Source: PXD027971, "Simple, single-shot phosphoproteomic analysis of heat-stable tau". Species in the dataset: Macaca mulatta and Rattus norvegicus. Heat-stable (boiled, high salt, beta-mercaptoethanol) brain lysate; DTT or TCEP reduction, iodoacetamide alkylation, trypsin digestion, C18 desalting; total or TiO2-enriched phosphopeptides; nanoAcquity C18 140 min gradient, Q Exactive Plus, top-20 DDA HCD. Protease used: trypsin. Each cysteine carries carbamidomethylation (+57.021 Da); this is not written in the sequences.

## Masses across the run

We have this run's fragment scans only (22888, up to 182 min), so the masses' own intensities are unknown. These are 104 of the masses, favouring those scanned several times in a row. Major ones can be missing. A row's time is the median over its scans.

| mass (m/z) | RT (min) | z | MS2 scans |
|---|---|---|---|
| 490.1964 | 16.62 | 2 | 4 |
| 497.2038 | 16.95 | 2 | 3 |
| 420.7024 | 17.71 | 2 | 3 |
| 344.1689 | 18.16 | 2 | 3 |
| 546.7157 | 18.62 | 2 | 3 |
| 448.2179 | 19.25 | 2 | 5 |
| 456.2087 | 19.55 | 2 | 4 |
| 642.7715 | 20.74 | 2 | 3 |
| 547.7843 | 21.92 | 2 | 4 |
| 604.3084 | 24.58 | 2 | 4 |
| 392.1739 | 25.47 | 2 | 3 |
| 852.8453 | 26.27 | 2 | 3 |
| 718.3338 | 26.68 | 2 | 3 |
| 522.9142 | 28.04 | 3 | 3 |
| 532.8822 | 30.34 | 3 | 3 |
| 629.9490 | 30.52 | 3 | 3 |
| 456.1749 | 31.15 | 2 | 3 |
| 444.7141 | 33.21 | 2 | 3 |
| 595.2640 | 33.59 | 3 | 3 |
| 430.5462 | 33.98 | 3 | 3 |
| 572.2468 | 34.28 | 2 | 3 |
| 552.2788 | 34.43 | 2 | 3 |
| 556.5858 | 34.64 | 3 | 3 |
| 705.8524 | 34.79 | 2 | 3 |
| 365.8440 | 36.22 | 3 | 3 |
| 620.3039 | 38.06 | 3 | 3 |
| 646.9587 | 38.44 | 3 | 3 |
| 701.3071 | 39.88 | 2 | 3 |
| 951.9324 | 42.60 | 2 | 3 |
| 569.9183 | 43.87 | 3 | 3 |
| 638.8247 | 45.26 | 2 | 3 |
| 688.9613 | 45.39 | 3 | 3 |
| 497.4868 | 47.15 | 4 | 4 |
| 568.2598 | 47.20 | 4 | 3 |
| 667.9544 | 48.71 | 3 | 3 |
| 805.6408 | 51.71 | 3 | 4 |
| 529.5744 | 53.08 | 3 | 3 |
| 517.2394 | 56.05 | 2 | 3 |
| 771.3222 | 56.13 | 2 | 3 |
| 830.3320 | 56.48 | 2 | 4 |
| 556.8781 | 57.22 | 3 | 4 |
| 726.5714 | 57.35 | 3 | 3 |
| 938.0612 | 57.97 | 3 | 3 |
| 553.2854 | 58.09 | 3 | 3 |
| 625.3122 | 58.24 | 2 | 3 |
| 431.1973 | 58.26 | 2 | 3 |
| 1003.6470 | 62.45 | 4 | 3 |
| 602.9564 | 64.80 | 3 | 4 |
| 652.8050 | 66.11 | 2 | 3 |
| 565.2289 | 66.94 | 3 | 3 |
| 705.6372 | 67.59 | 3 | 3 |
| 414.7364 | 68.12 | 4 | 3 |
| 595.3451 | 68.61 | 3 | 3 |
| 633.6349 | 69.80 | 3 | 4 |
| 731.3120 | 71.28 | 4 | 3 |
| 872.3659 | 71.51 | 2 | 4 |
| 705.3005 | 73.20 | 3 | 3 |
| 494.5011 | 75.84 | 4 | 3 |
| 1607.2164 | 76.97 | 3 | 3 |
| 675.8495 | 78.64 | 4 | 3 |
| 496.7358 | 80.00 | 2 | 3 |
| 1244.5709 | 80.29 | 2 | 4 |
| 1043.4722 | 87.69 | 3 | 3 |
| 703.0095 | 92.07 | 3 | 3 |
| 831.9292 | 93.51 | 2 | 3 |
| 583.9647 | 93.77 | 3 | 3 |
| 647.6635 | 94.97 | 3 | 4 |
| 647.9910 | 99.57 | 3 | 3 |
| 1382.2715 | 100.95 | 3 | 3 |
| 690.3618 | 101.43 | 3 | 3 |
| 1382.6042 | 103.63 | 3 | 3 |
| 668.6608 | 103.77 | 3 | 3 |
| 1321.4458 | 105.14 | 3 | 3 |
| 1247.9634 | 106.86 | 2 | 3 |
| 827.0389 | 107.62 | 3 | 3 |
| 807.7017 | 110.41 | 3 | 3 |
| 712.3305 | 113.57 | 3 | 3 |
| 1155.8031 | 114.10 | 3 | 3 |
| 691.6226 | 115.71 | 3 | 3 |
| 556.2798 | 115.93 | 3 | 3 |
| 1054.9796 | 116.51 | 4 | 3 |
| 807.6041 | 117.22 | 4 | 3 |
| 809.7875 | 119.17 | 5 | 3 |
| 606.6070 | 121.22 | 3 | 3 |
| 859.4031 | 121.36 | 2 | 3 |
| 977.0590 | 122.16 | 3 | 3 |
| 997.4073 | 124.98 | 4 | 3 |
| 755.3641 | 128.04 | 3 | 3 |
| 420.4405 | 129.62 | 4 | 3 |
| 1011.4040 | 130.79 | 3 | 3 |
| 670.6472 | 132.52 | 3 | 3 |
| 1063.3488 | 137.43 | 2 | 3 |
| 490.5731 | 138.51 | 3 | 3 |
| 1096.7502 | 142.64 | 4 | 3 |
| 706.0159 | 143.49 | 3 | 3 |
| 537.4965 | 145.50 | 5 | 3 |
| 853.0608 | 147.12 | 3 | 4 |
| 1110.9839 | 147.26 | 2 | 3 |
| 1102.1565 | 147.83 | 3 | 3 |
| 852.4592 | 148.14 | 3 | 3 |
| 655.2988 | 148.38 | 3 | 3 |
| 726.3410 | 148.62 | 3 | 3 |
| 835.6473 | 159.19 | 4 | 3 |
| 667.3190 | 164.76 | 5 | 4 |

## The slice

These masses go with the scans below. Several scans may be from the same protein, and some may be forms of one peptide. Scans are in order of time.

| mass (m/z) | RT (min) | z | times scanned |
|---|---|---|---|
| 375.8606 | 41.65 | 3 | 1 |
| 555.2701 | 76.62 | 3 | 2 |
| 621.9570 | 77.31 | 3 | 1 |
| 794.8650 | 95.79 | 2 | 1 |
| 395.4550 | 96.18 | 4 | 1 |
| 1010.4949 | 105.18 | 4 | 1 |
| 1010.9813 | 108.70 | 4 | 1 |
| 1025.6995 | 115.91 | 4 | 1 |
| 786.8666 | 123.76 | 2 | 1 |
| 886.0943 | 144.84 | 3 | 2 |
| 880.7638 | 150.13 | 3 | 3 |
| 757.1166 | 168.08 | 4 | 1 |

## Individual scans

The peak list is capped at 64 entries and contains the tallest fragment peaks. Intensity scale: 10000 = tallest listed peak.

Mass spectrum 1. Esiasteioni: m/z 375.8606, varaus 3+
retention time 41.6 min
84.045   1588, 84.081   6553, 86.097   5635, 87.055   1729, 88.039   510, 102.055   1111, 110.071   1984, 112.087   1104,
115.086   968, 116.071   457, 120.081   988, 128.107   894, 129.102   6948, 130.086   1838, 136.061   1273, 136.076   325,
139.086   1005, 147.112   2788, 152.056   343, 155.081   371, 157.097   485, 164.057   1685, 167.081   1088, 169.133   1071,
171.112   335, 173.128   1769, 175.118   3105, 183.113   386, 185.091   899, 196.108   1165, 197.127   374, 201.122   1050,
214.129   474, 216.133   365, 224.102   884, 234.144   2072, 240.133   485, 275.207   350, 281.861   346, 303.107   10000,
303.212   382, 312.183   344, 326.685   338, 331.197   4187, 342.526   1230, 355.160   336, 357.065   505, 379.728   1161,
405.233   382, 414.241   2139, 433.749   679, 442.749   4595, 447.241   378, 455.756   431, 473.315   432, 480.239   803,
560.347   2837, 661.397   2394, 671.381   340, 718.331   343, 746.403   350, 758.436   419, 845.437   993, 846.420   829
Annotated peaks: y1 +R 175.118; y2 +K 303.212; y4 +GL 473.315; y5 +S 560.347; y6 +T 661.397; y6^2+ 331.197; y7^2+ +P 379.728; b2 +VT 201.122; y8-H3PO4^2+ 414.241; b2-H2O 183.113; a2 173.128; Imm-K-NH3 84.081; Imm-L/I 86.097; Imm-R-NH3 112.087
Leading candidate: VTS[+79.9663]PTSGLKR
Posterior probability: 99%

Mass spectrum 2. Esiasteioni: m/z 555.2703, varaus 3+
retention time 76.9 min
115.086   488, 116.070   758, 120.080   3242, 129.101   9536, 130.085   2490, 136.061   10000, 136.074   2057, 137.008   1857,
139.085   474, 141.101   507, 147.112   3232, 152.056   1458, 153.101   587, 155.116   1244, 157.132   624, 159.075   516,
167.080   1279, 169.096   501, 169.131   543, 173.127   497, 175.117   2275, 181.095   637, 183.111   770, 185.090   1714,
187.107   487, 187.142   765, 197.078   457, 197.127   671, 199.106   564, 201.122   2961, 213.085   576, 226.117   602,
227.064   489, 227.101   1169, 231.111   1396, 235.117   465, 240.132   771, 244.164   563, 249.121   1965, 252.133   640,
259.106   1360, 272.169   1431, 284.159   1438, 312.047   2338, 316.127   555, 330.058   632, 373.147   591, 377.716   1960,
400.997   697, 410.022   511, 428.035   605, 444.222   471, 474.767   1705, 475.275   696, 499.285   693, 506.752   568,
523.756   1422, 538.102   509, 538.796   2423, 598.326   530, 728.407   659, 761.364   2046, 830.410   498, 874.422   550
Annotated peaks: none made
Leading candidate: not identified

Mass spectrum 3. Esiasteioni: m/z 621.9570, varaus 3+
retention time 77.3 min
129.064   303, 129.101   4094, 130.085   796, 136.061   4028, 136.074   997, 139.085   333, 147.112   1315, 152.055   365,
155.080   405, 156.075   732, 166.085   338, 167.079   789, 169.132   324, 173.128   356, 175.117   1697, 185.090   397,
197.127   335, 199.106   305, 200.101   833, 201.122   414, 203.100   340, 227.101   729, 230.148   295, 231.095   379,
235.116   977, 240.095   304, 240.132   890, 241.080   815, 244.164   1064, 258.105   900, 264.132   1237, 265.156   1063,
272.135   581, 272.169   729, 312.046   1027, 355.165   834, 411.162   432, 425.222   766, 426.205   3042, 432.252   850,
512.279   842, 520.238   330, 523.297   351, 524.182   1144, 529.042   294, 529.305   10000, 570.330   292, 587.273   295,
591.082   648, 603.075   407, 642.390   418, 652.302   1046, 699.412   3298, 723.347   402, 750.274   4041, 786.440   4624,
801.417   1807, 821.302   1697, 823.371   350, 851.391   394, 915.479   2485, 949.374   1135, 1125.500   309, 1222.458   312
Annotated peaks: none made
Leading candidate: none found

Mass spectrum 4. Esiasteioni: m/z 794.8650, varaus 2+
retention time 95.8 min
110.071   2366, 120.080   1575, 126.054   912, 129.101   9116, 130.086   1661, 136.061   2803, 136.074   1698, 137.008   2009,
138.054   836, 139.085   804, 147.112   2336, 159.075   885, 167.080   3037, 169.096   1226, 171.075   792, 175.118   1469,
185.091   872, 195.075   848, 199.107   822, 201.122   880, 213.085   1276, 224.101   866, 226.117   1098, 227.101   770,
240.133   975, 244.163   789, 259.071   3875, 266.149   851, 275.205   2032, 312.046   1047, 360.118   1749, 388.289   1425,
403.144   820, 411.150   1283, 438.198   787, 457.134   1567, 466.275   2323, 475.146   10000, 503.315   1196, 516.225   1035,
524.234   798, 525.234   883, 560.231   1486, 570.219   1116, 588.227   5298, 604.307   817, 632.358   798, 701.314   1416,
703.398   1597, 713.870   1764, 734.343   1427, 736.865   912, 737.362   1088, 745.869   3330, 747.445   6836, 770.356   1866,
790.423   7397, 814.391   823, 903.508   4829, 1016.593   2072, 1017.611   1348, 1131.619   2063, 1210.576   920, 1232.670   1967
Annotated peaks: y1 +K 147.112; y2 +K 275.205; y3 +I 388.289; y4 +D 503.315; y5 +E 632.358; y6 +A 703.398; y7 +S 790.423; y8 +L 903.508; y9 +L 1016.593; y10 +D 1131.619; y11 +T 1232.670; y1-H2O 129.101; y1-NH3 130.086; b2-H3PO4 259.071; b3-H3PO4 360.118; b4-H3PO4 475.146; b5-H3PO4 588.227; b6-H3PO4 701.314; precursor-H3PO4^2+ 745.869; int(SA) 159.075; int(LS) 201.122; int(SAED) 403.144
Leading candidate: [+42.0106]-S[+79.9663]M[+15.9949]TDLLSAEDIKK
Posterior probability: 95%
Close rivals: [+42.0106]-SM[+15.9949]T[+79.9663]DLLSAEDIKK (5%)
Localization is not certain.

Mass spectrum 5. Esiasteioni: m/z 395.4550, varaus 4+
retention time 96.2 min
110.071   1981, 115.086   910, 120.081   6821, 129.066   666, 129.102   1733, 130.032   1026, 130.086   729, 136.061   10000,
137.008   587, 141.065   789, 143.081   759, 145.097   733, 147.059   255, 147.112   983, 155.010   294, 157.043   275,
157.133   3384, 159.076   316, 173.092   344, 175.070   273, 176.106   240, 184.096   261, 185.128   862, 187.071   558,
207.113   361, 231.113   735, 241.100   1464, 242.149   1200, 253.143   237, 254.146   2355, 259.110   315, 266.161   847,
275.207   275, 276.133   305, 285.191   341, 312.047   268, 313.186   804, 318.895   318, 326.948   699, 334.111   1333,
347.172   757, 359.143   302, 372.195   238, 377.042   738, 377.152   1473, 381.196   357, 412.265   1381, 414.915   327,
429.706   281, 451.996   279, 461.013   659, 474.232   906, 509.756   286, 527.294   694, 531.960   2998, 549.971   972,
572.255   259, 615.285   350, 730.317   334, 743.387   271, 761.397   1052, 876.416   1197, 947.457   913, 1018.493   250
Annotated peaks: y1 +K 147.112; y2 +K 275.207; y3 +H 412.265; y4 +D 527.294; y6 +SF 761.397; y6^2+ 381.196; y7 +D 876.416; y8 +A 947.457; y8^2+ 474.232; y9 +A 1018.493; y9^2+ 509.756; b2 +AI 185.128; b3 +G 242.149; b4 +A 313.186; y1-H2O 129.102; y1-NH3 130.086; y6-H2O 743.387; y6-H2O^2+ 372.195; y7-H2O^2+ 429.706; a2 157.133; a4 285.191; int(GAF) 276.133; Imm-H 110.071; Imm-F 120.081
Leading candidate: AIGAFTAADSFDHKK
Posterior probability: 99%

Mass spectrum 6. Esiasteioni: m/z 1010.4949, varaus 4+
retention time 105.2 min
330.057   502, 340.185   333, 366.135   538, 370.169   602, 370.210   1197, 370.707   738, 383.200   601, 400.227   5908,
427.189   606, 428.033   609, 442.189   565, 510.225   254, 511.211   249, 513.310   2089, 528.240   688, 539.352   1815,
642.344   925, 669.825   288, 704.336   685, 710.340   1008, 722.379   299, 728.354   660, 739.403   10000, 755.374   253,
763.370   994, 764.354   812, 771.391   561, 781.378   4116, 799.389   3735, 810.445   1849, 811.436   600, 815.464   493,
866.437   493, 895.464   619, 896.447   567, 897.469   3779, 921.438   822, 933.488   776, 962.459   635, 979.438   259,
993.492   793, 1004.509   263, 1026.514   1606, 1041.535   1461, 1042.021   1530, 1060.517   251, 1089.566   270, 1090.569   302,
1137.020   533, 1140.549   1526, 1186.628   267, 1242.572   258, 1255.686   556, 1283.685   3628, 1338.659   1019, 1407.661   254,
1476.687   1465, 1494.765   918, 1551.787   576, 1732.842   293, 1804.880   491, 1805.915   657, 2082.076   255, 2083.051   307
Annotated peaks: y3 +PQR 400.227; y4 +L 513.310; y5 +E 642.344; y6 +P 739.403; y6^2+ 370.210; y7 +A 810.445; y8 +S 897.469; y9 +E 1026.514; y10 +N 1140.549; y12 +PT 1338.659; y12^2+ 669.825; y18^2+ 979.438; b6 528.240; b8 +SL 728.354; b9 +A 799.389; b10 +P 896.447; b11 +P 993.492; b17^2+ 866.437; b21 2082.076; b21^2+ 1041.535; y3-NH3 383.200; y6-NH3 722.379; y13-H3PO4 1407.661; y13-H3PO4^2+ 704.336; b6-H2O 510.225; b6-NH3 511.211; b8-H2O 710.340; b9-H2O 781.378; a9 771.391; int(PEL) 340.185; int(PSGQ) 370.169; int(PTNE) 442.189
Leading candidate: TGPSGQSLAPPPPPYRQPPGVPNGPSS[+79.9663]PTNESAPELPQR
Posterior probability: 85%
Close rivals: TGPSGQSLAPPPPPYRQPPGVPNGPS[+79.9663]SPTNESAPELPQR (5%)
Localization is not certain.

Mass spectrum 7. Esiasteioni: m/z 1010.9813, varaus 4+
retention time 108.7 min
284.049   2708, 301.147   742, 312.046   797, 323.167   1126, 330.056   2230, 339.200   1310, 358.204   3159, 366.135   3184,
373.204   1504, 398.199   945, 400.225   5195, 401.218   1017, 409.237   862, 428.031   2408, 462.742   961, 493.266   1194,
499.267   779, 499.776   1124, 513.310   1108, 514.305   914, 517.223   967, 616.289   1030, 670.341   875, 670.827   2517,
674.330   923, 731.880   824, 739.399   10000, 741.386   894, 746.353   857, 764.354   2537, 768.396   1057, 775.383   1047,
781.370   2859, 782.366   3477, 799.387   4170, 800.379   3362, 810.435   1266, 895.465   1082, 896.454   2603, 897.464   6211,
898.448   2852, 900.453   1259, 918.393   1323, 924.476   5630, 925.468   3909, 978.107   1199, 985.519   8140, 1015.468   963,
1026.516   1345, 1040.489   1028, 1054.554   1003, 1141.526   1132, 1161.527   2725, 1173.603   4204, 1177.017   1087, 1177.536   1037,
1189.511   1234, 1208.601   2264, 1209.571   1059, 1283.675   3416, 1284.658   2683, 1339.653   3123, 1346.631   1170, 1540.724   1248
Annotated peaks: y3 +PQR 400.225; y4 +L 513.310; y6 +PE 739.399; y7 +A 810.435; y8 +S 897.464; y9 +E 1026.516; y10 +N[+0.9840] 1141.526; y12 +PT 1339.653; y12^2+ 670.341; b9 799.387; b10 +P 896.454; b14 1284.658; b9-H2O 781.370; b9-NH3 782.366; int(QPP) 323.167; int(LPQ) 339.200
Leading candidate: TGPSGQSLAPPPPPY[+79.9663]RQPPGVPNGPSSPTN[+0.9840]ESAPELPQR at M+1
Posterior probability: 60%
Close rivals: TGPSGQSLAPPPPPY[+79.9663]RQPPGVPN[+0.9840]GPSSPTNESAPELPQR at M+1 (15%); TGPSGQSLAPPPPPYRQPPGVPNGPSS[+79.9663]PTNESAPELPQR at M+2 (5%)

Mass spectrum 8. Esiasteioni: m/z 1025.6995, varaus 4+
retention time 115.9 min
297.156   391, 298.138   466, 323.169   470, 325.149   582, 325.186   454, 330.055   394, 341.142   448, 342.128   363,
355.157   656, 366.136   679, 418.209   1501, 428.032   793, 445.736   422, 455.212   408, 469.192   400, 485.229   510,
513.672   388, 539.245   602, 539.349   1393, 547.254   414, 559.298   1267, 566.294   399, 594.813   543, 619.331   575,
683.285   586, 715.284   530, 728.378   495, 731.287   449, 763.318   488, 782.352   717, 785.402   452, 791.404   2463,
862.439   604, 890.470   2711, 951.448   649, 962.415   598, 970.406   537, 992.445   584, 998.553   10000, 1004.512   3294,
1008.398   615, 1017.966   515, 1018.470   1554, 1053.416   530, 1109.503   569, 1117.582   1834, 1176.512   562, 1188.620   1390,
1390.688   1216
Annotated peaks: none made
Leading candidate: none found

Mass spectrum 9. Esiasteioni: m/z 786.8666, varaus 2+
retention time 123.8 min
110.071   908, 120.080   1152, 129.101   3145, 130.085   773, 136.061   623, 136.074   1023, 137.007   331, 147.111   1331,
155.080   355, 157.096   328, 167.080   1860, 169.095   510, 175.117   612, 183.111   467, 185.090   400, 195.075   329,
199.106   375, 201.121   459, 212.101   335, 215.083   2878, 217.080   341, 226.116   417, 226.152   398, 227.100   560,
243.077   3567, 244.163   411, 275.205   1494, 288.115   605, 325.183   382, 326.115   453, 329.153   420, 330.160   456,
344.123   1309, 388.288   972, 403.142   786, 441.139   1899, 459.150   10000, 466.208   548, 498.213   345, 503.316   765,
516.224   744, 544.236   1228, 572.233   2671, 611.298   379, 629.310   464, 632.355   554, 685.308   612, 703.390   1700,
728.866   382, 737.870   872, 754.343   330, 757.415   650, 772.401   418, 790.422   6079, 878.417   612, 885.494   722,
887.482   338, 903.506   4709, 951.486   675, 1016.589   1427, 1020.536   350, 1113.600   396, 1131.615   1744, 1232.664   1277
Relative to scan 4, the neutral mass is about 16.00 Da lighter. Shared peaks include that scan's y4, y5, y6, y7, y8, y9, y10 and y11.
Annotated peaks: y1 +K 147.111; y2 +K 275.205; y3 +I 388.288; y4 +D 503.316; y5 +E 632.355; y6 +A 703.390; y7 +S 790.422; y8 +L 903.506; y9 +L 1016.589; y10 +D 1131.615; y11 +T 1232.664; y1-H2O 129.101; y1-NH3 130.085; y8-H2O 885.494; y10-H2O 1113.600; b2-H3PO4 243.077; b3-H3PO4 344.123; b4-H3PO4 459.150; b5-H3PO4 572.233; precursor-H3PO4^2+ 737.870; int(LS-H2O) 183.111; int(LS) 201.121; int(TD) 217.080; int(SAE) 288.115; int(TDL) 330.160; int(SAED) 403.142
Leading candidate: [+42.0106]-S[+79.9663]MTDLLSAEDIKK
Posterior probability: 95%

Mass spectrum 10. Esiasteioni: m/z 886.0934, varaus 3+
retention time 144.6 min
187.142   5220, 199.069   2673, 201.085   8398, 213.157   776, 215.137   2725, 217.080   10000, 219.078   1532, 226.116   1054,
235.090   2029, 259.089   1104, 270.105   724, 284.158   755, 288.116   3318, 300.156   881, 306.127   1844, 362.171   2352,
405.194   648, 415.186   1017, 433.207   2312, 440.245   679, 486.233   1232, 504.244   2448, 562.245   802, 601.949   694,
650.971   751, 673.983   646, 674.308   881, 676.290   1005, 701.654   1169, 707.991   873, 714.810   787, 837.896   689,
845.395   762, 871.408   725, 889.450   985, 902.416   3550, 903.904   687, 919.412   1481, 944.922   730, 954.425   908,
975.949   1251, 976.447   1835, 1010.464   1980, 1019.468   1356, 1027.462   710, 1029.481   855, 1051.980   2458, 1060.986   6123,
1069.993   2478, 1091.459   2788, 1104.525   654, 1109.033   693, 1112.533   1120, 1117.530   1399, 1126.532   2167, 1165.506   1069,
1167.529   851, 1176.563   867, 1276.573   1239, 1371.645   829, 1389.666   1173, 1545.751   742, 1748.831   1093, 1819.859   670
Annotated peaks: y2 +ES 235.090; y3 +A 306.127; y4 +V 405.194; y22^2+ 1112.533; b2 +TL 215.137; b3 +M[+15.9949] 362.171; b4 +A 433.207; b5 +A 504.244; b7 +GD 676.290; b9 +KD 919.412; b11 +GD 1091.459; b13 +GK 1276.573; b14 +I 1389.666; b16 +GV 1545.751; b17^2+ +E 837.896; b18^2+ +E 902.416; b19^2+ +F 975.949; b20^2+ +S 1019.468; b21^2+ +T 1069.993; b22^2+ +L 1126.532; y2-H2O 217.080; y3-H2O 288.116; b5-CH4SO 440.245; b5-H2O 486.233; b11-CH4SO 1027.462; b14-H2O 1371.645; b20-H2O^2+ 1010.464; b21-H2O^2+ 1060.986; b22-H2O^2+ 1117.530; a2 187.142; int(AE) 201.085; int(LV) 213.157; int(M[+15.9949]A) 219.078; int(EE) 259.089; b19^2+ 13C 976.447
Leading candidate: TLM[+15.9949]AAGDKDGDGKIGVEEFSTLVAES
Posterior probability: 99%

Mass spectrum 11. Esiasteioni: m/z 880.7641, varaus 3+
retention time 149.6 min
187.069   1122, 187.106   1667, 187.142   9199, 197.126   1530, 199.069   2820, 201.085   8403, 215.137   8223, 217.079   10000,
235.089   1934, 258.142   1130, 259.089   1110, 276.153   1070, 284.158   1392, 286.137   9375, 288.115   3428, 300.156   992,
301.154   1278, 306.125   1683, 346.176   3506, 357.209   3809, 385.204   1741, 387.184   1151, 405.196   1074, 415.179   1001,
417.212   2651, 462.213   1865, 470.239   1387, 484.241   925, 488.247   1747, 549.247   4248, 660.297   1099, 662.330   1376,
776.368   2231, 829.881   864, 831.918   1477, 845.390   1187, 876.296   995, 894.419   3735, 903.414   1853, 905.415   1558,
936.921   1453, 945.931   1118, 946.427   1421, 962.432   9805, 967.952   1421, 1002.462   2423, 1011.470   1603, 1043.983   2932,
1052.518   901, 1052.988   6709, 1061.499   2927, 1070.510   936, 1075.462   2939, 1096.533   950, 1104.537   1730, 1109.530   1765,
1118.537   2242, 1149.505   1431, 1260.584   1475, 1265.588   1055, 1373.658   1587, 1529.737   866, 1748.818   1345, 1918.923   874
Relative to scan 10, this peptide measures about 15.99 Da lighter. The peaks in common include scan 10's b2, y2, y3 and y4. Moved by the same mass: scan 10's b3 to 346.176, b4 to 417.212, b5 to 488.247, b7 to 660.297, b9 to 903.414.
Annotated peaks: y2 +ES 235.089; y3 +A 306.125; y4 +V 405.196; b2 +TL 215.137; b3 +M 346.176; b4 +A 417.212; b5 +A 488.247; b7 +GD 660.297; b9 +KD 903.414; b11 +GD 1075.462; b13 +GK 1260.584; b14 +I 1373.658; b16 +GV 1529.737; b18^2+ +EE 894.419; b19^2+ +F 967.952; b20^2+ +S 1011.470; b22^2+ +TL 1118.537; y2-H2O 217.079; y3-H2O 288.115; y4-H2O 387.184; b2-H2O 197.126; b5-H2O 470.239; b20-H2O^2+ 1002.462; b21-H2O^2+ 1052.988; b22-H2O^2+ 1109.530; a2 187.142; int(AE) 201.085; int(EE) 259.089; int(GVE) 286.137; int(GVEE) 415.179
Leading candidate: TLMAAGDKDGDGKIGVEEFSTLVAES
Posterior probability: 99%

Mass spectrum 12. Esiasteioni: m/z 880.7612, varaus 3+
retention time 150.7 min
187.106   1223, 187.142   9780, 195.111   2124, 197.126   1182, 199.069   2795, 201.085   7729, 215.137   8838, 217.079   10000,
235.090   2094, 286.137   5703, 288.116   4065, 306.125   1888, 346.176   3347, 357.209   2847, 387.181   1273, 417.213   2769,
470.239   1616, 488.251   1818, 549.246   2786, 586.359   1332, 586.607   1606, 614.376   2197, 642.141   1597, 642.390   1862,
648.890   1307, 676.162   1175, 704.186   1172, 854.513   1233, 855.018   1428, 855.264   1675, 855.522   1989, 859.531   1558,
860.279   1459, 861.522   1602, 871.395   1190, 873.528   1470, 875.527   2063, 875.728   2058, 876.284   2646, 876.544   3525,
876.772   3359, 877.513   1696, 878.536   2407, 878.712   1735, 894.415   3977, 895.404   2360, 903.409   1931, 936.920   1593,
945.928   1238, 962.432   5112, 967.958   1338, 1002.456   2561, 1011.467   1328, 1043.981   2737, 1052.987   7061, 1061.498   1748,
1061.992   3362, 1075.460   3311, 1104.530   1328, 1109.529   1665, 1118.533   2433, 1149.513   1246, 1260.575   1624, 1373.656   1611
The same precursor as scan 11. Recurring here: that scan's b13, b14, b18^2+, b19^2+, b20^2+, b22^2+, y2 and y3.
Annotated peaks: y2 +ES 235.090; y3 +A 306.125; b2 +TL 215.137; b3 +M 346.176; b4 +A 417.213; b5 +A 488.251; b9 903.409; b11 +GD 1075.460; b13 +GK 1260.575; b14 +I 1373.656; b18^2+ 894.415; b19^2+ +F 967.958; b20^2+ +S 1011.467; b21^2+ +T 1061.992; b22^2+ +L 1118.533; y2-H2O 217.079; y3-H2O 288.116; y4-H2O 387.181; b2-H2O 197.126; b5-H2O 470.239; b20-H2O^2+ 1002.456; b21-H2O^2+ 1052.987; b22-H2O^2+ 1109.529; a2 187.142; int(AE) 201.085; int(GVE) 286.137
Leading candidate: TLMAAGDKDGDGKIGVEEFSTLVAES
Posterior probability: 99%

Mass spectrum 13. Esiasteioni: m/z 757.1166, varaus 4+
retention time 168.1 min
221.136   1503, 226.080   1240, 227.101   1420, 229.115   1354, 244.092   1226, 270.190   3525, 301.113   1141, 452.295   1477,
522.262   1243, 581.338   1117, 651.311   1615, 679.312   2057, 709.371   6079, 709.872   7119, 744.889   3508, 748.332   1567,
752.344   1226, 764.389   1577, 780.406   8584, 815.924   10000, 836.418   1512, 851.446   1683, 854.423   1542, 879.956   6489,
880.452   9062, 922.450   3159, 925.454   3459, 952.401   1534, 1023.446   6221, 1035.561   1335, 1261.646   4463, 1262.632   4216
Annotated peaks: none made
Leading candidate: not identified

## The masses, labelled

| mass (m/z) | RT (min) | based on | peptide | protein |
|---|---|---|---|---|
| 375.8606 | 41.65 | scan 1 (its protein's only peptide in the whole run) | VTS[+79.9663]PTSGLKR | Irs2 (rests on one peptide) |
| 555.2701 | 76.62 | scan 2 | not assigned | - |
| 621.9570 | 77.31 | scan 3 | not assigned | - |
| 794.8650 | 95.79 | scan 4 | [+42.0106]-S[+79.9663]M[+15.9949]TDLLSAEDIKK (site uncertain) | Pvalb |
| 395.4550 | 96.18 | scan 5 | AIGAFTAADSFDHKK | Pvalb |
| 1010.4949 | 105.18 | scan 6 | TGPSGQSLAPPPPPYRQPPGVPNGPSS[+79.9663]PTNESAPELPQR (site uncertain) | WIPF2 |
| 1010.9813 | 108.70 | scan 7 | TGPSGQSLAPPPPPY[+79.9663]RQPPGVPNGPSSPTN[+0.9840]ESAPELPQR at M+1 (modification uncertain) | WIPF2 |
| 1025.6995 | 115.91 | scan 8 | not assigned | - |
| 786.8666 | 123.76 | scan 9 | [+42.0106]-S[+79.9663]MTDLLSAEDIKK | Pvalb |
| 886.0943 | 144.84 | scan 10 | TLM[+15.9949]AAGDKDGDGKIGVEEFSTLVAES | Pvalb |
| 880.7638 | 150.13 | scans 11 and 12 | TLMAAGDKDGDGKIGVEEFSTLVAES | Pvalb |
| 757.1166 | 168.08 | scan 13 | not assigned | - |

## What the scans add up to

- Scans 4, 5, 9, 10, 11 and 12: 3 peptides of Parvalbumin alpha (Pvalb, P02625, Rattus norvegicus). These scans cover residues 2-29 and 85-110 of its 110 residues.